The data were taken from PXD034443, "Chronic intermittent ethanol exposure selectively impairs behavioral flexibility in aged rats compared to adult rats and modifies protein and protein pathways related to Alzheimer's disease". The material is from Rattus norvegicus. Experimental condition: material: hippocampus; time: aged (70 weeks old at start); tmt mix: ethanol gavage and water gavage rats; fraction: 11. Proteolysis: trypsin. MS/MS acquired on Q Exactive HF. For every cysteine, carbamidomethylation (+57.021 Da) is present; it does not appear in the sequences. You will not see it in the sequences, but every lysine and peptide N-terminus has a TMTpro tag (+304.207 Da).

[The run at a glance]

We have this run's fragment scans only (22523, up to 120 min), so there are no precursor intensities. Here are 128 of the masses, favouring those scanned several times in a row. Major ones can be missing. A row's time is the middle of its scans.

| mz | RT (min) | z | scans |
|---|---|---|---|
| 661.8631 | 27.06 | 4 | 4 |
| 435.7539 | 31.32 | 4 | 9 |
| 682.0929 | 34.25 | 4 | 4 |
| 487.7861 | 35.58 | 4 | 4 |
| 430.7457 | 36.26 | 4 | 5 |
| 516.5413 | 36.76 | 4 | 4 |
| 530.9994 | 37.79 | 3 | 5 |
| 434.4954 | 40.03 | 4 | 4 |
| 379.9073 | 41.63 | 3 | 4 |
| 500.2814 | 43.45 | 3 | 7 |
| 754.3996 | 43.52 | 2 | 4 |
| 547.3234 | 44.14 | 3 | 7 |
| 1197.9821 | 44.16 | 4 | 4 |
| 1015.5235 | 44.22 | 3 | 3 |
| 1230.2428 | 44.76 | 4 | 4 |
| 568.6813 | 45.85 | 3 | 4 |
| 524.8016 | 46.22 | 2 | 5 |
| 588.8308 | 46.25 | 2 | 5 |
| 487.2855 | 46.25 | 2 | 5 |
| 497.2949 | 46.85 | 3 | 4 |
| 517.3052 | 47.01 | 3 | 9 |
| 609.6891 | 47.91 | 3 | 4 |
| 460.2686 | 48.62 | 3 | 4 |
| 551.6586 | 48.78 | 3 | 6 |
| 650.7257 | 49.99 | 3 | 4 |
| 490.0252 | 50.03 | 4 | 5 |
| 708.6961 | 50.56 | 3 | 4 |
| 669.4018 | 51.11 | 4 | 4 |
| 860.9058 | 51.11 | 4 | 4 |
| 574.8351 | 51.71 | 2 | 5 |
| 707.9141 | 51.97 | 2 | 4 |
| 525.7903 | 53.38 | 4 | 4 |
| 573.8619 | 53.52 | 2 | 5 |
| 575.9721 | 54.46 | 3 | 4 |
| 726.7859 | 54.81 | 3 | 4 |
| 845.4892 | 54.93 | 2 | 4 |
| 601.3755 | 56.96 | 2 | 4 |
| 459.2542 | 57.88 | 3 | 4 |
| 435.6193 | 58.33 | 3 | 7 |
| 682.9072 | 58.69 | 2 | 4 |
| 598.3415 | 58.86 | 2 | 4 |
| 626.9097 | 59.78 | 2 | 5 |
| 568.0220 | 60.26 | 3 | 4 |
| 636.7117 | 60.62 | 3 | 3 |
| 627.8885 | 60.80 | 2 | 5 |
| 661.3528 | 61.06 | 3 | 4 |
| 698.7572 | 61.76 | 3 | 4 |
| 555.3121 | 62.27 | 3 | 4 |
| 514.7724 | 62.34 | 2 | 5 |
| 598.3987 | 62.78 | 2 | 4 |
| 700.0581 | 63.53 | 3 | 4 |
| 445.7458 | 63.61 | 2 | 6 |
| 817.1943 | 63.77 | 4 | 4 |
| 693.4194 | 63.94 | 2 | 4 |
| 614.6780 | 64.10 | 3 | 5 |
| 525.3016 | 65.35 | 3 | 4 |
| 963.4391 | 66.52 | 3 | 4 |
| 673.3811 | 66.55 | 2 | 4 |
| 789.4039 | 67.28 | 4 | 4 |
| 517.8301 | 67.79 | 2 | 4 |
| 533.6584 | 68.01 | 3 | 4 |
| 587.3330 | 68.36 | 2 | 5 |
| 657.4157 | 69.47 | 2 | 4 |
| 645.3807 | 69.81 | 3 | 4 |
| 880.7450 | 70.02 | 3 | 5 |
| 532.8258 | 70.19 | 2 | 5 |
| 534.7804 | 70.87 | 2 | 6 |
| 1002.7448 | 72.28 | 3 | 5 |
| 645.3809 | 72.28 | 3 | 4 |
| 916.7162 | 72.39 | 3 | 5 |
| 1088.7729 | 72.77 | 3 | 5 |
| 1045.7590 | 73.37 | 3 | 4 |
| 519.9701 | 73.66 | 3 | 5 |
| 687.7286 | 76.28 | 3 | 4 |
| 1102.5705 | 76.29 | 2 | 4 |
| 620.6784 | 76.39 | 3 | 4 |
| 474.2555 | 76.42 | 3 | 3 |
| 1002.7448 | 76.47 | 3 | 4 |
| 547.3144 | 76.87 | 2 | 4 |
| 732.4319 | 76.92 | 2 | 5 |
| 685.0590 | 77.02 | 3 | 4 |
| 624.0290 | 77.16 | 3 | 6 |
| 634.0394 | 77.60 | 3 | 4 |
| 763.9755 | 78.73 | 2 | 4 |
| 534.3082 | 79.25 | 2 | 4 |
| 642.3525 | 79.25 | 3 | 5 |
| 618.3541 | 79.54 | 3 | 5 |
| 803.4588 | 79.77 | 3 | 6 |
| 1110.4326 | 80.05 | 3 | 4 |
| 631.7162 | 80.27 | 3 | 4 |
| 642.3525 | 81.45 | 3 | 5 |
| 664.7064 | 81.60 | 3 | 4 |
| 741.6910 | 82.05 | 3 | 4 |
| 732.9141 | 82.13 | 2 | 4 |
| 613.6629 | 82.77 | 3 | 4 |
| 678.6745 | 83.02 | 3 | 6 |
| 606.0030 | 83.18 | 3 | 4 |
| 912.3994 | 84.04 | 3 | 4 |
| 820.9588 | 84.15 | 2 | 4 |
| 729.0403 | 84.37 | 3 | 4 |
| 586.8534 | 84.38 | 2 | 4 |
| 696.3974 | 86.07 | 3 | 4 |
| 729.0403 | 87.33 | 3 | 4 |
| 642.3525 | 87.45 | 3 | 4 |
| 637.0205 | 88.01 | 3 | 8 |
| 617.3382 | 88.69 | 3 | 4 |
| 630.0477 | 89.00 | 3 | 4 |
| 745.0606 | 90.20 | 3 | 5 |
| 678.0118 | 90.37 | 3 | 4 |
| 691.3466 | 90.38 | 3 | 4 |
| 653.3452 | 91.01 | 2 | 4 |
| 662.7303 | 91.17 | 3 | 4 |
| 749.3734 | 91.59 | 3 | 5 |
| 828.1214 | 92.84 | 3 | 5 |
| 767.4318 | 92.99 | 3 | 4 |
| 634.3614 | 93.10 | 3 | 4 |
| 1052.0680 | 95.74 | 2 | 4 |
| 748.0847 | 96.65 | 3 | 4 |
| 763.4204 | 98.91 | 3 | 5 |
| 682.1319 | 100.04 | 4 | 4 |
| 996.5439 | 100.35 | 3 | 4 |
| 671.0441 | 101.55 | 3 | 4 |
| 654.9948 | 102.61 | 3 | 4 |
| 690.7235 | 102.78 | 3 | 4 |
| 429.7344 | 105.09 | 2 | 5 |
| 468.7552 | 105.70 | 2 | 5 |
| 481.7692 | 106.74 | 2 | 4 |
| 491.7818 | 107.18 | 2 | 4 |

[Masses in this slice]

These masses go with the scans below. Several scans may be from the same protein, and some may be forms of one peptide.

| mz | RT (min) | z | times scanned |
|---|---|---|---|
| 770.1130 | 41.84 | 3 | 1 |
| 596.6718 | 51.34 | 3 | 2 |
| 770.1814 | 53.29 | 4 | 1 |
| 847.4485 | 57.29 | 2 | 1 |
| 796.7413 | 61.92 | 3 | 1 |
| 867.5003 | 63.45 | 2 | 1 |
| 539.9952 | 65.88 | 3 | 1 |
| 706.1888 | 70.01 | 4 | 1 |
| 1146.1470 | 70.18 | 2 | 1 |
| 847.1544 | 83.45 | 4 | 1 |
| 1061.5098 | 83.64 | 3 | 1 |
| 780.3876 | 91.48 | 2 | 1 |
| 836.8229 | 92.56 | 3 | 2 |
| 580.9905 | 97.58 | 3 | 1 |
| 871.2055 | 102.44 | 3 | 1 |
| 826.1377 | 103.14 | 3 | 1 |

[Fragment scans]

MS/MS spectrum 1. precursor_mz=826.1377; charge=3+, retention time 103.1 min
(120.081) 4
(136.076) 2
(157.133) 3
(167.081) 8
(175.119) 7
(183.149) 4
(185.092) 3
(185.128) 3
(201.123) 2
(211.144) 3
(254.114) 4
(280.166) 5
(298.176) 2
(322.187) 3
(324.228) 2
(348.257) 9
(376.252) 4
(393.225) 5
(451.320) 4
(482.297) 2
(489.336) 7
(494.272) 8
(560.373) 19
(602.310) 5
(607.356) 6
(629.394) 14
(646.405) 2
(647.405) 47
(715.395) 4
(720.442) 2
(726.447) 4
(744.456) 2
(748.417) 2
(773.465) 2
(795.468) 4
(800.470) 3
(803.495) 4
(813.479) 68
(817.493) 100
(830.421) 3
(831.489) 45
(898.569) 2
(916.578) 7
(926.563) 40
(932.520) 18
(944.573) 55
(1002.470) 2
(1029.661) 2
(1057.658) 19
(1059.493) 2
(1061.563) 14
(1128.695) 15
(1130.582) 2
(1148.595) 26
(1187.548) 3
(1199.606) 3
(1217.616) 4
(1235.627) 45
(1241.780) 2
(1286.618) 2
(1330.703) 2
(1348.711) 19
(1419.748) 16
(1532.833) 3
Ranking: {"ALASPSLIALSSEDPILTAFR": "99%"}
Fragment assignments: 175.12 (y1), 322.19 (y2), 393.23 (y3), 494.27 (y4), 607.36 (y5), 720.44 (y6), 817.49 (y7), 932.52 (y8), 1061.56 (y9), 1148.60 (y10), 1235.63 (y11), 1348.71 (y12), 1419.75 (y13), 1532.83 (y14), 376.25 (b1), 489.34 (b2), 560.37 (b3), 647.41 (b4), 744.46 (b5), 831.49 (b6), 944.57 (b7), 1057.66 (b8), 1128.70 (b9), 1241.78 (b10), 800.47 (y7-NH3), 1130.58 (y10-H2O), 1217.62 (y11-H2O), 1330.70 (y12-H2O), 629.39 (b4-H2O), 726.45 (b5-H2O), 813.48 (b6-H2O), 926.56 (b7-H2O), 348.26 (a1), 803.50 (a6), 916.58 (a7), 1029.66 (a8), 157.13 (int(LA-CO)), 167.08 (int(SP-H2O)), 183.15 (int(PI-CO)), 185.09 (int(SP)), 185.13 (int(LA)), 201.12 (int(SL)), 211.14 (int(PI)), 280.17 (int(PSL-H2O)), 298.18 (int(PSL)), 324.23 (int(PIL)), 482.30 (int(PSLIA)), 120.08 (immonium F)

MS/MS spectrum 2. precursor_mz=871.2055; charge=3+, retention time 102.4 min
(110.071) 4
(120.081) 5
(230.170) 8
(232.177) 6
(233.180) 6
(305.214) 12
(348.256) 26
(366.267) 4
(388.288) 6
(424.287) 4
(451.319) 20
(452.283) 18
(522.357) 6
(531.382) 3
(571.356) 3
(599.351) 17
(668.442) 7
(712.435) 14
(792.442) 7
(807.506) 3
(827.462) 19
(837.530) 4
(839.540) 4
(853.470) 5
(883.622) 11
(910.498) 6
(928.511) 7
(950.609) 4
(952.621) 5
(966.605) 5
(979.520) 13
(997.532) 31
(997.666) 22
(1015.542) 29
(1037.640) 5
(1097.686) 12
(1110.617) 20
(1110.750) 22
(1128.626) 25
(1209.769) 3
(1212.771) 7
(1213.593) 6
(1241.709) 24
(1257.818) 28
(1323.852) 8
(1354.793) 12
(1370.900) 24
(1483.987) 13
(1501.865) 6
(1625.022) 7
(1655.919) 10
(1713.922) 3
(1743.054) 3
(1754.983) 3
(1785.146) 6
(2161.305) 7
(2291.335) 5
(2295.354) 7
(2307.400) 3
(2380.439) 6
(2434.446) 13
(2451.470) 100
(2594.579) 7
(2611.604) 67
Ranking: {"FFIDTSIILFLNKK": "99%"}
Fragment assignments: 451.32 (y1), 883.62 (y2), 997.67 (y3), 1110.75 (y4), 1257.82 (y5), 1370.90 (y6), 1483.99 (y7), 1785.15 (y10), 452.28 (b1), 599.35 (b2), 712.44 (b3), 827.46 (b4), 928.51 (b5), 1015.54 (b6), 1128.63 (b7), 1241.71 (b8), 1354.79 (b9), 1501.87 (b10), 2161.31 (b13), 910.50 (b5-H2O), 997.53 (b6-H2O), 1110.62 (b7-H2O), 424.29 (a1), 571.36 (a2), 2611.60 (precursor), 807.51 (int(FLNK)), 120.08 (immonium F), 305.21 (intact tag)

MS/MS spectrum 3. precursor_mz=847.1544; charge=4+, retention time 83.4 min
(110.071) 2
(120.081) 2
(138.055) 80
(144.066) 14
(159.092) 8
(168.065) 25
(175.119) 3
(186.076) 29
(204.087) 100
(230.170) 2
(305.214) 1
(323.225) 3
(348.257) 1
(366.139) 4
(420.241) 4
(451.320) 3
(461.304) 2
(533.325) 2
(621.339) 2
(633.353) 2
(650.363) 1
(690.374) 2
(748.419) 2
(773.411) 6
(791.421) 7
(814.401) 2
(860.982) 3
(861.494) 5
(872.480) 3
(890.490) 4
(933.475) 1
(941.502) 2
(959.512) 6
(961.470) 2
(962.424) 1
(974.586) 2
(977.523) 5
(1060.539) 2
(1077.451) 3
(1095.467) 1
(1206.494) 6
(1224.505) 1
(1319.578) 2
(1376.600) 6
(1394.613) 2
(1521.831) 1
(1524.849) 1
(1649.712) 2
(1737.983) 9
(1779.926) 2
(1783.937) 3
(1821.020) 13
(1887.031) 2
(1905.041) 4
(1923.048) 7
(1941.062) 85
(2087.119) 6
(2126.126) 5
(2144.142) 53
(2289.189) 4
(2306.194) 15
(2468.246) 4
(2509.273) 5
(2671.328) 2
Ranking: {"DITNLIN[Glycan:HexNAc5Hex3Fuc1]NTFIR": "90%"}
Fragment assignments: 175.12 (y1), 650.36 (y5), 420.24 (b1), 533.33 (b2), 748.42 (b4), 861.49 (b5), 974.59 (b6), 138.06 (HexNAc fragment), 144.07 (HexNAc fragment), 168.07 (HexNAc-2H2O), 186.08 (HexNAc-H2O), 204.09 (HexNAc), 366.14 (HexHexNAc), 1737.98 (Y0), 1941.06 (Y1), 2087.12 (Y1+Fuc), 2144.14 (Y2), 2306.19 (Y3), 2468.25 (Y4), 120.08 (immonium F), 305.21 (intact tag)

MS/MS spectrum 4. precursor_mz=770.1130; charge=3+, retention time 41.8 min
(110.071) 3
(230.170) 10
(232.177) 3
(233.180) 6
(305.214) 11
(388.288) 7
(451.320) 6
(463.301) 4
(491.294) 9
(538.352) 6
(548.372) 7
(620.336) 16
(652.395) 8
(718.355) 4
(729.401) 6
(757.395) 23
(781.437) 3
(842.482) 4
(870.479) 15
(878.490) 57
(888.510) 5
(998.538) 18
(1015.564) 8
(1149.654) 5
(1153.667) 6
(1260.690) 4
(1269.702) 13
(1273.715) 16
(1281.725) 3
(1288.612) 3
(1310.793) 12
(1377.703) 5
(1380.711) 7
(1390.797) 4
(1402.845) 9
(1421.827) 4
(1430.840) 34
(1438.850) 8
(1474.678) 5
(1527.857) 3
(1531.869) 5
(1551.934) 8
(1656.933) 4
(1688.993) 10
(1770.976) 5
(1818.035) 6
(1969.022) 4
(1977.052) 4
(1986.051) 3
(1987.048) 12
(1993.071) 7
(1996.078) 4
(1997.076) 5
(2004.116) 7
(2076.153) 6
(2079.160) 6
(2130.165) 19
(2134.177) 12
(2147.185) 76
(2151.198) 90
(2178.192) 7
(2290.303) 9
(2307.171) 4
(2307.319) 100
Ranking: {"WEHLQKPENSK": "99%"}
Fragment assignments: 451.32 (y1), 538.35 (y2), 652.40 (y3), 781.44 (y4), 878.49 (y5), 1310.79 (y6), 1438.85 (y7), 1551.93 (y8), 1688.99 (y9), 1818.04 (y10), 491.29 (b1), 620.34 (b2), 757.40 (b3), 870.48 (b4), 998.54 (b5), 1430.84 (b6), 1656.93 (b8), 1770.98 (b9), 1421.83 (y7-NH3), 463.30 (a1), 729.40 (a3), 842.48 (a4), 1402.85 (a6), 110.07 (immonium H), 305.21 (intact tag)

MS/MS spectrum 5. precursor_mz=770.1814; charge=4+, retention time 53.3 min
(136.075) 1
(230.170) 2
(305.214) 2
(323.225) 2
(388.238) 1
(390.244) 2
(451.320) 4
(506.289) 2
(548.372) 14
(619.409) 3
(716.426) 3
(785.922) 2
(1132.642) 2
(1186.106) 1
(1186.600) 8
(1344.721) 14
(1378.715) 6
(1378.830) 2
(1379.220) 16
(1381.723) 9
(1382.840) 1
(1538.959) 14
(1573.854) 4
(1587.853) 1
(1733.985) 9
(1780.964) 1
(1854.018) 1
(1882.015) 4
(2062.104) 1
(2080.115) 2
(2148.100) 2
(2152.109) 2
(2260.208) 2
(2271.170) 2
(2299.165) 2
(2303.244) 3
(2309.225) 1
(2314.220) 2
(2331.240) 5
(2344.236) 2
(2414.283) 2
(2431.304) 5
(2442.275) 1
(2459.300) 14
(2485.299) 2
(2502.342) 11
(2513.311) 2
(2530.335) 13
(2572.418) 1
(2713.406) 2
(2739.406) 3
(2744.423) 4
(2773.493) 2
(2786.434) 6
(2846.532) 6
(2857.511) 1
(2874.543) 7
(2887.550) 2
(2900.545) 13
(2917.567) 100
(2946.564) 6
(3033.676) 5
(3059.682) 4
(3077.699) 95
Ranking: {"NSPLPYRPDSRPLTPTYAQAPK": "90%"}
Fragment assignments: 451.32 (y1), 548.37 (y2), 619.41 (y3), 1733.99 (y13), 2572.42 (y20), 506.29 (b2), 716.43 (b4), 1132.64 (b7), 1344.72 (b9), 1587.85 (b11), 2260.21 (b17), 2331.24 (b18), 2459.30 (b19), 2530.34 (b20), 785.92 (b11-NH3++), 1780.96 (b13-NH3), 1882.02 (b14-NH3), 2080.12 (b16-NH3), 2314.22 (b18-NH3), 2442.28 (b19-NH3), 2513.31 (b20-NH3), 2303.24 (a18), 2431.30 (a19), 2502.34 (a20), 3077.70 (precursor), 136.08 (immonium Y), 305.21 (intact tag)

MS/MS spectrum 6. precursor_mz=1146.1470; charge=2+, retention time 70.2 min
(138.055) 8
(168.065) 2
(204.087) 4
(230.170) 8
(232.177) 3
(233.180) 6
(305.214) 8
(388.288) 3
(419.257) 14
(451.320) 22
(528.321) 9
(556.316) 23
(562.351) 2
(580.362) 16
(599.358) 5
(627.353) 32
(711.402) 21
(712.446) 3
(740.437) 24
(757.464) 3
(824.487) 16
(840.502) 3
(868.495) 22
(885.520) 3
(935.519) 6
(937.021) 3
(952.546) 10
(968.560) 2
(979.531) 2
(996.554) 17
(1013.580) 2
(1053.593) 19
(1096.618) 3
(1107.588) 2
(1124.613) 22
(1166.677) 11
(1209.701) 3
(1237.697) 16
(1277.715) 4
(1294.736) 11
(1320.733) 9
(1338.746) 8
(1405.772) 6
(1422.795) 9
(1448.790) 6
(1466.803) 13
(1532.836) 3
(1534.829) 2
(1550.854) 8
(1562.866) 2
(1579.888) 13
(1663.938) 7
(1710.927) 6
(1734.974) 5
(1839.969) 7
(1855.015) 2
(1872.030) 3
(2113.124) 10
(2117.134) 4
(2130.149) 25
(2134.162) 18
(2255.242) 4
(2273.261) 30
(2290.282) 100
Ranking: {"NHALQQQLTQLMEK with an M+1 precursor": "99%"}
Fragment assignments: 451.32 (y1), 580.36 (y2), 711.40 (y3), 824.49 (y4), 952.55 (y5), 1053.59 (y6), 1166.68 (y7), 1294.74 (y8), 1422.80 (y9), 1550.85 (y10), 1663.94 (y11), 1734.97 (y12), 1872.03 (y13), 419.26 (b1), 556.32 (b2), 627.35 (b3), 740.44 (b4), 868.50 (b5), 996.55 (b6), 1124.61 (b7), 1237.70 (b8), 1338.75 (b9), 1466.80 (b10), 1579.89 (b11), 1710.93 (b12), 1839.97 (b13), 562.35 (y2-H2O), 935.52 (y5-NH3), 1277.72 (y8-NH3), 1405.77 (y9-NH3), 1532.84 (y10-H2O), 1855.02 (y13-NH3), 979.53 (b6-NH3), 1107.59 (b7-NH3), 1320.73 (b9-H2O), 1448.79 (b10-H2O), 1562.87 (b11-NH3), 528.32 (a2), 599.36 (a3), 712.45 (a4), 840.50 (a5), 968.56 (a6), 1096.62 (a7), 1209.70 (a8), 2290.28 (precursor), 305.21 (intact tag)

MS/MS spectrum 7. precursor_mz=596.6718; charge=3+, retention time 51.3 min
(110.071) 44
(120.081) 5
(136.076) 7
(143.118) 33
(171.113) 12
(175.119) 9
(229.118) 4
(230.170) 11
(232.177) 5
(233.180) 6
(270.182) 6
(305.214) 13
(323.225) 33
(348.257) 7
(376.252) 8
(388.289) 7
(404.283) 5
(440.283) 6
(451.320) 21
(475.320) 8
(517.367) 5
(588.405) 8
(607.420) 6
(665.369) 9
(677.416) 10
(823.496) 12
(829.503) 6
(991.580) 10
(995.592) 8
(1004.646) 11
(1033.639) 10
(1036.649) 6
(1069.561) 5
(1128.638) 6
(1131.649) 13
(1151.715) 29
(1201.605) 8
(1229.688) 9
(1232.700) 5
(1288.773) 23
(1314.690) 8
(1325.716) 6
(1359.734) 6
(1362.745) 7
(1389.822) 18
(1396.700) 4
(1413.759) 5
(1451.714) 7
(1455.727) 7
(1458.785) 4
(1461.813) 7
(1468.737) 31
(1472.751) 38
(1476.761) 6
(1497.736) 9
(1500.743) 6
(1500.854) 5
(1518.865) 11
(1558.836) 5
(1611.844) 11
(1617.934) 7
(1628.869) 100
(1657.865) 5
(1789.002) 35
Ranking: {"AVLMMDSEKR": "90%"}
Fragment assignments: 175.12 (y1), 607.42 (y2), 823.50 (y4), 1069.56 (y6), 376.25 (b1), 475.32 (b2), 588.41 (b3), 348.26 (a1), 305.21 (intact tag)

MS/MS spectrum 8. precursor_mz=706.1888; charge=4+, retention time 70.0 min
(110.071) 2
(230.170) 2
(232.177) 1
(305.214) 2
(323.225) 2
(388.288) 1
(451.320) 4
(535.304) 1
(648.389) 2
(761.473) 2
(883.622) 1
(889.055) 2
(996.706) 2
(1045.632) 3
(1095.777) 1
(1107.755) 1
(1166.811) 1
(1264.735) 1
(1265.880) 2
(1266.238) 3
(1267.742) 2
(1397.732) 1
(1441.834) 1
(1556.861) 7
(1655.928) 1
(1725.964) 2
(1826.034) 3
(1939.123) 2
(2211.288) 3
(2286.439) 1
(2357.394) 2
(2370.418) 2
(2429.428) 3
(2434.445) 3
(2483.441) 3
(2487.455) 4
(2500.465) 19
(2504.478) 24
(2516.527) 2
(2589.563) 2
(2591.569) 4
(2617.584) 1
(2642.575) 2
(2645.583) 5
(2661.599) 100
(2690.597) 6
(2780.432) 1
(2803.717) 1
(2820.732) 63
Ranking: {"TELLQRPGIEDVAVLKK": "90%"}
Fragment assignments: 451.32 (y1), 883.62 (y2), 996.71 (y3), 1095.78 (y4), 1166.81 (y5), 1265.88 (y6), 889.06 (y11++), 535.30 (b2), 648.39 (b3), 761.47 (b4), 1045.63 (b6), 1441.83 (b10), 1556.86 (b11), 1655.93 (b12), 1826.03 (b14), 1939.12 (b15), 305.21 (intact tag)

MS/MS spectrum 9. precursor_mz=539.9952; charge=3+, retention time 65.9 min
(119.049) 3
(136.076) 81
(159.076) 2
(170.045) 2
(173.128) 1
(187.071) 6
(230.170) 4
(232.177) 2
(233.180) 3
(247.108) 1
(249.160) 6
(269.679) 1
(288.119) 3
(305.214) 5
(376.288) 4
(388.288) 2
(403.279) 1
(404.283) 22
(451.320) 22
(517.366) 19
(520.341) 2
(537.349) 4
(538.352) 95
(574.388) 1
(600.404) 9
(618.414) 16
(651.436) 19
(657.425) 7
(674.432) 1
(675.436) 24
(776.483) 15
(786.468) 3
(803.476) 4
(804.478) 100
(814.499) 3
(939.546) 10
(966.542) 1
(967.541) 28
Ranking: {"VLTGEYISK": "99%"}
Fragment assignments: 451.32 (y1), 538.35 (y2), 269.68 (y2++), 651.44 (y3), 814.50 (y4), 404.28 (b1), 517.37 (b2), 618.41 (b3), 675.44 (b4), 804.48 (b5), 967.54 (b6), 520.34 (y2-H2O), 600.40 (b3-H2O), 657.43 (b4-H2O), 786.47 (b5-H2O), 376.29 (a1), 776.48 (a5), 939.55 (a6), 159.08 (int(TG)), 187.07 (int(GE)), 288.12 (int(TGE)), 136.08 (immonium Y), 305.21 (intact tag)

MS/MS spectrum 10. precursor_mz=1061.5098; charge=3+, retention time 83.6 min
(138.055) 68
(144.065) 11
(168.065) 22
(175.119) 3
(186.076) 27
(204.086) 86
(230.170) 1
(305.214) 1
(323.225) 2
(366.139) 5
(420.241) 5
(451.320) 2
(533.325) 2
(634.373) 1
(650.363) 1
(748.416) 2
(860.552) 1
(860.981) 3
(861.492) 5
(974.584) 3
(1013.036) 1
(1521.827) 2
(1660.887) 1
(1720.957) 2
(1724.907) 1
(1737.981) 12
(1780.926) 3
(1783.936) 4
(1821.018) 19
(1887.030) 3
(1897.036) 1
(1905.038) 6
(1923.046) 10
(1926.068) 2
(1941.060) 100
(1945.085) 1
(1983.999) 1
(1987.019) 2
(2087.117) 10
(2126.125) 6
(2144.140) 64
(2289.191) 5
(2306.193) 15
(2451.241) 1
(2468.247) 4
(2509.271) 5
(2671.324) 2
Ranking: {"DITNLIN[Glycan:HexNAc4Hex3Fuc1]NTFIR": "90%"}
Fragment assignments: 175.12 (y1), 650.36 (y5), 420.24 (b1), 533.33 (b2), 634.37 (b3), 748.42 (b4), 861.49 (b5), 974.58 (b6), 138.06 (HexNAc fragment), 144.07 (HexNAc fragment), 168.07 (HexNAc-2H2O), 186.08 (HexNAc-H2O), 204.09 (HexNAc), 366.14 (HexHexNAc), 1737.98 (Y0), 1941.06 (Y1), 2087.12 (Y1+Fuc), 2144.14 (Y2), 2306.19 (Y3), 2468.25 (Y4), 305.21 (intact tag)

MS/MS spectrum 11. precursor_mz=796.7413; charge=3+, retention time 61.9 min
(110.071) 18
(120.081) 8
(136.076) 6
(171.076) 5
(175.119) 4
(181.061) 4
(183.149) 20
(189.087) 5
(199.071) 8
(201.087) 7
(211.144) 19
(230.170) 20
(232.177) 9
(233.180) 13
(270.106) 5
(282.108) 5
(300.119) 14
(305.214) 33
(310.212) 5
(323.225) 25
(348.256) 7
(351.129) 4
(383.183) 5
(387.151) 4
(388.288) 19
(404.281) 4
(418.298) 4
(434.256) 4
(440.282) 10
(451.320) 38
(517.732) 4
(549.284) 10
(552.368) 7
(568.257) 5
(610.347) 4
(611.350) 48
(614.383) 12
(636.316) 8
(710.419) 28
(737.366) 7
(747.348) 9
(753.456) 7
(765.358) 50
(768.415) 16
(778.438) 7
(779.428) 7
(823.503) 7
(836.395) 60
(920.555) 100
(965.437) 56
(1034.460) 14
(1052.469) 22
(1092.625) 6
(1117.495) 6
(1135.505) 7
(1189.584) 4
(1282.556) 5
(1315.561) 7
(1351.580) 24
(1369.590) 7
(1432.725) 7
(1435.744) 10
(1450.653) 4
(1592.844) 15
Ranking: {"EDSEAESTESVPLVCK": "99%"}
Fragment assignments: 451.32 (y1), 611.35 (y2), 710.42 (y3), 823.50 (y4), 920.56 (y5), 434.26 (b1), 549.28 (b2), 636.32 (b3), 765.36 (b4), 836.40 (b5), 965.44 (b6), 1052.47 (b7), 1282.56 (b9), 1369.59 (b10), 747.35 (b4-H2O), 1034.46 (b7-H2O), 1135.51 (b8-H2O), 1351.58 (b10-H2O), 1450.65 (b11-H2O), 737.37 (a4), 171.08 (int(ST-H2O)), 183.15 (int(PL-CO)), 189.09 (int(ST)), 201.09 (int(EA)), 211.14 (int(PL)), 310.21 (int(VPL)), 305.21 (intact tag)

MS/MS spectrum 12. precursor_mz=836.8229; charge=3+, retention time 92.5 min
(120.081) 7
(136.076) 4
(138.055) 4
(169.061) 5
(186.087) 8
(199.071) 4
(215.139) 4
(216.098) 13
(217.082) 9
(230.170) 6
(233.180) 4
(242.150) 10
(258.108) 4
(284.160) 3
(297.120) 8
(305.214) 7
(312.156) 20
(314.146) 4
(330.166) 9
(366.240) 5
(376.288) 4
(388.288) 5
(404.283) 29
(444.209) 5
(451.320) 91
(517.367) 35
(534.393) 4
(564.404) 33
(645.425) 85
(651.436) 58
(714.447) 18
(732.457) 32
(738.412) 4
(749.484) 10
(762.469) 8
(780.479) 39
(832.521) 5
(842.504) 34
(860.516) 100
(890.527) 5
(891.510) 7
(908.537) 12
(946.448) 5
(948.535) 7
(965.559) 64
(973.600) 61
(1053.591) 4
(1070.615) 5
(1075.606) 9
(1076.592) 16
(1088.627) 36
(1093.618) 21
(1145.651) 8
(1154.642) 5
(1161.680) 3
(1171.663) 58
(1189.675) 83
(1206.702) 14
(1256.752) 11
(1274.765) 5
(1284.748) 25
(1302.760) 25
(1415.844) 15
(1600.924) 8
Ranking: {"VLQSQLDTLLQGQESIK": "99%"}
Fragment assignments: 451.32 (y1), 564.40 (y2), 651.44 (y3), 780.48 (y4), 908.54 (y5), 965.56 (y6), 1093.62 (y7), 1206.70 (y8), 404.28 (b1), 517.37 (b2), 645.43 (b3), 732.46 (b4), 860.52 (b5), 973.60 (b6), 1088.63 (b7), 1189.68 (b8), 1302.76 (b9), 1415.84 (b10), 1600.92 (b12), 762.47 (y4-H2O), 890.53 (y5-H2O), 891.51 (y5-NH3), 948.54 (y6-NH3), 1075.61 (y7-H2O), 1076.59 (y7-NH3), 714.45 (b4-H2O), 842.50 (b5-H2O), 1070.62 (b7-H2O), 1171.66 (b8-H2O), 1284.75 (b9-H2O), 376.29 (a1), 832.52 (a5), 1161.68 (a8), 1274.77 (a9), 186.09 (int(QG)), 199.07 (int(DT-H2O)), 215.14 (int(TL)), 216.10 (int(QS)), 217.08 (int(DT)), 242.15 (int(LQ)), 258.11 (int(QE)), 312.16 (int(LDT-H2O)), 314.15 (int(QGQ)), 330.17 (int(LDT)), 444.21 (int(SQLD)), 305.21 (intact tag)

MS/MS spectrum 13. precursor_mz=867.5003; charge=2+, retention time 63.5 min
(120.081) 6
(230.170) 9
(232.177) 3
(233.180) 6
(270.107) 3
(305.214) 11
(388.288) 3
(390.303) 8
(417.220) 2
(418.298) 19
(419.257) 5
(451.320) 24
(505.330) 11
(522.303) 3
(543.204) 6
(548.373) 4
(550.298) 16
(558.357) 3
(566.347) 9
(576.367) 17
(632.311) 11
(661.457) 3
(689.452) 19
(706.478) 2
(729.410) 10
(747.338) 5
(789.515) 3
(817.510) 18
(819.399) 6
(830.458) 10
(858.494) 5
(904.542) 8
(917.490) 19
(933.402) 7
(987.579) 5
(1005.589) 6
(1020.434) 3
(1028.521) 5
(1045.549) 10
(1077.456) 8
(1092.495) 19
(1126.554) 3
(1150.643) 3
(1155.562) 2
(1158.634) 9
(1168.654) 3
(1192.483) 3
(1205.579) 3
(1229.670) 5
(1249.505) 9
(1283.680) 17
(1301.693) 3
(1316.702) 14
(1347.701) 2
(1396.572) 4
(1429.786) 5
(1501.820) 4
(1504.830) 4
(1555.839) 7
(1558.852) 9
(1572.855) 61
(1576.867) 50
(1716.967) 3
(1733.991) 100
Ranking: {"LSALQSTYDK": "99%"}
Fragment assignments: 451.32 (y1), 566.35 (y2), 729.41 (y3), 830.46 (y4), 917.49 (y5), 1045.55 (y6), 1158.63 (y7), 1229.67 (y8), 1316.70 (y9), 418.30 (b1), 505.33 (b2), 576.37 (b3), 689.45 (b4), 817.51 (b5), 904.54 (b6), 1005.59 (b7), 1168.65 (b8), 1283.68 (b9), 1028.52 (y6-NH3), 558.36 (b3-H2O), 987.58 (b7-H2O), 1150.64 (b8-H2O), 390.30 (a1), 548.37 (a3), 661.46 (a4), 789.52 (a5), 858.49 (precursor-H2O++), 1733.99 (precursor), 305.21 (intact tag)
Probably mixed in: NMPGDSADLFGDGSGEDGSAANGR (3+, m/z 867.72): 417.22 (y4), 550.30 (b2), 632.31 (y7), 747.34 (y8), 819.40 (b5), 933.40 (y10), 1020.43 (y11), 1077.46 (y12), 1092.50 (b8), 1192.48 (y13), 1205.58 (b9), 1249.51 (y14), 1396.57 (y15)

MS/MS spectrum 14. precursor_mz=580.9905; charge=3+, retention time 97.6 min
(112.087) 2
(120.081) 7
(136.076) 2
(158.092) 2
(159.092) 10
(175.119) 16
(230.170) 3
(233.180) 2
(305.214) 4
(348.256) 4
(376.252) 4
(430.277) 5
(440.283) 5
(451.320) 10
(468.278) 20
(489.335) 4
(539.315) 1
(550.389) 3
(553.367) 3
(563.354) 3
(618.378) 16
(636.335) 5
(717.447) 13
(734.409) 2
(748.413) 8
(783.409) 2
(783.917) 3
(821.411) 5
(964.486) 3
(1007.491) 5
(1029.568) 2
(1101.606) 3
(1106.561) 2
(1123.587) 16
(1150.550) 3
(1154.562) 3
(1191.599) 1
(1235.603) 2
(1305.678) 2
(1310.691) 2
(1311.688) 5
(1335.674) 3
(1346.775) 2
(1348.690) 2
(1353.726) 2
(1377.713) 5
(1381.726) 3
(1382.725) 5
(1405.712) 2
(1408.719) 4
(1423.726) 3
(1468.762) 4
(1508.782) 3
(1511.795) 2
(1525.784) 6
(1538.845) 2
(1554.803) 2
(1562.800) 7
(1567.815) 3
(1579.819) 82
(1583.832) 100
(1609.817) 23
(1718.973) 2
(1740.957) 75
Ranking: {"ALEVWGSLEALAR with a sodium ion in place of a proton (+21.982 Da); the site is not settled": "90%"}
Fragment assignments: 175.12 (y1), 430.28 (y4), 1123.59 (y10), 376.25 (b1), 489.34 (b2), 618.38 (b3), 717.45 (b4), 1311.69 (b9), 1382.73 (b10), 158.09 (y1-NH3), 821.41 (y8-NH3), 1007.49 (y9-NH3), 1106.56 (y10-NH3), 1235.60 (y11-NH3), 1348.69 (y12-NH3), 1029.57 (b7-H2O), 348.26 (a1), 1740.96 (precursor), 112.09 (immonium R-NH3), 159.09 (immonium W), 305.21 (intact tag)

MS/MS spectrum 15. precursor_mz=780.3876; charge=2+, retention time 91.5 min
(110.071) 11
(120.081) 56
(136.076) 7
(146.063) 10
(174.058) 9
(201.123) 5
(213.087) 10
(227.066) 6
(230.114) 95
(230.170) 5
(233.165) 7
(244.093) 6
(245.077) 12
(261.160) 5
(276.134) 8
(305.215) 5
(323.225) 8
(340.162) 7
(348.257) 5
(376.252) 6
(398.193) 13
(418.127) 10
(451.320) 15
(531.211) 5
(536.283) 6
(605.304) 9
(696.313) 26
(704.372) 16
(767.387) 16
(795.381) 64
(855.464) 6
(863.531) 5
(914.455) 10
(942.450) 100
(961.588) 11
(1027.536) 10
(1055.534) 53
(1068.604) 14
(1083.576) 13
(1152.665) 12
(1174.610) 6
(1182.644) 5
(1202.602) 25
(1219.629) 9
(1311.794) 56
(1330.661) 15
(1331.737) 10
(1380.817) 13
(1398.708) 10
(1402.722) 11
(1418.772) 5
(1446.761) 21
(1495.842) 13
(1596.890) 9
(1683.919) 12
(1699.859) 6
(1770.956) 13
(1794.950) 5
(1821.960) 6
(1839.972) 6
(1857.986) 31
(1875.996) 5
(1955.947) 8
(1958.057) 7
Ranking: {"ACCVFIFQPN": "99%"}
Fragment assignments: 230.11 (y2), 376.25 (b1), 536.28 (b2), 696.31 (b3), 795.38 (b4), 942.45 (b5), 1055.53 (b6), 1202.60 (b7), 1330.66 (b8), 213.09 (y2-NH3), 340.16 (y3-H2O), 348.26 (a1), 767.39 (a4), 914.46 (a5), 1027.54 (a6), 1174.61 (a7), 233.17 (int(FI-CO)), 261.16 (int(FI)), 276.13 (int(FQ)), 120.08 (immonium F), 305.22 (intact tag)

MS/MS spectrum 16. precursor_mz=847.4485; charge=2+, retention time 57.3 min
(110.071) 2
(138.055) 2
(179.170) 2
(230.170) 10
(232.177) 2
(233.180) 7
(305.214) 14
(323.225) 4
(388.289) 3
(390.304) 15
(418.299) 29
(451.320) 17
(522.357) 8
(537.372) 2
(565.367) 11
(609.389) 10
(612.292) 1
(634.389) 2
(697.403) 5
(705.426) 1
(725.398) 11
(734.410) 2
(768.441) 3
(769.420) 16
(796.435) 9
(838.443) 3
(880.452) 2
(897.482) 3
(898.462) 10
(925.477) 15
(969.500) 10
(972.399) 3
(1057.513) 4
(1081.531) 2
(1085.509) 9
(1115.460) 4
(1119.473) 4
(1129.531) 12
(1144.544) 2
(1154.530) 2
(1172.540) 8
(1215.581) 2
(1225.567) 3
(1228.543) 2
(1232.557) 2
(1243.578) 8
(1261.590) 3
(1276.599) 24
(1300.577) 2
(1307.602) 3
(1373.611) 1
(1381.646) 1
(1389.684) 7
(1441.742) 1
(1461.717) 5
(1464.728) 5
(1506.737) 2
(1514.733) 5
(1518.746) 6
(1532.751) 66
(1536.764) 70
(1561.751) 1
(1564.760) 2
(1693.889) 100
Ranking: {"IFCAECSAK": "99%"}
Fragment assignments: 451.32 (y1), 522.36 (y2), 609.39 (y3), 769.42 (y4), 898.46 (y5), 969.50 (y6), 1129.53 (y7), 1276.60 (y8), 418.30 (b1), 565.37 (b2), 725.40 (b3), 796.44 (b4), 925.48 (b5), 1085.51 (b6), 1172.54 (b7), 1243.58 (b8), 880.45 (y5-H2O), 1154.53 (b7-H2O), 1225.57 (b8-H2O), 390.30 (a1), 537.37 (a2), 697.40 (a3), 768.44 (a4), 897.48 (a5), 1057.51 (a6), 1144.54 (a7), 1215.58 (a8), 838.44 (precursor-H2O++), 1693.89 (precursor), 305.21 (intact tag)

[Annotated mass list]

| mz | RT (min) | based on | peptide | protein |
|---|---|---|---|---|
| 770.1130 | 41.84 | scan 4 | WEHLQKPENSK | Sort1 |
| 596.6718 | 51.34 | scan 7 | AVLMMDSEKR | Nedd4 |
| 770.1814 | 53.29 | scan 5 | NSPLPYRPDSRPLTPTYAQAPK | Ablim1 |
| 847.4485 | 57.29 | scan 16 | IFCAECSAK | Eea1 |
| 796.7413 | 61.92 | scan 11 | EDSEAESTESVPLVCK | Gpr158 |
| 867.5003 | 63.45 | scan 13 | LSALQSTYDK | Eea1 |
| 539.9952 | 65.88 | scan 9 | VLTGEYISK | Ablim1 |
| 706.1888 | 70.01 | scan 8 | TELLQRPGIEDVAVLKK | Eea1 |
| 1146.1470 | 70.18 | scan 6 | NHALQQQLTQLMEK with an M+1 precursor | Eea1 |
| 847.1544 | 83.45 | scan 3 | DITNLIN[Glycan:HexNAc5Hex3Fuc1]NTFIR | Sort1 |
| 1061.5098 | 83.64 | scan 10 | DITNLIN[Glycan:HexNAc4Hex3Fuc1]NTFIR | Sort1 |
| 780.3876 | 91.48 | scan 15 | ACCVFIFQPN | Trim2 |
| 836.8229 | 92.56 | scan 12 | VLQSQLDTLLQGQESIK | Trim2 |
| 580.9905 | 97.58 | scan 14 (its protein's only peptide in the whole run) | ALEVWGSLEALAR with a sodium ion in place of a proton (+21.982 Da) (unlocalised) | Slc30a9 (rests on one peptide) |
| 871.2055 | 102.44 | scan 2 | FFIDTSIILFLNKK | Gnao1 |
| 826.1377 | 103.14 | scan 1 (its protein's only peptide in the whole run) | ALASPSLIALSSEDPILTAFR | Trpc5 (rests on one peptide) |

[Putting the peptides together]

- Scans 3, 4 and 10: 2 peptides of Sortilin (Sort1, O54861). These scans cover residues 154-165 and 435-445 of its 825 residues.
- Scans 5 and 9: 2 peptides of Actin-binding LIM protein 1 (Ablim1, A0A8I5Y6A1). These scans cover residues 286-294 and 600-621 of its 889 residues.
- Scans 6, 8, 13 and 16: 4 peptides of Early endosome antigen 1 (Eea1, A0A8I6AIN6). These scans cover residues 359-375, 717-730, 1161-1170 and 1527-1535 of its 1558 residues.
- Scans 12 and 15: 2 peptides of Tripartite motif-containing protein 2 (Trim2, D3ZQG6). These scans cover residues 236-252 and 596-605 of its 744 residues.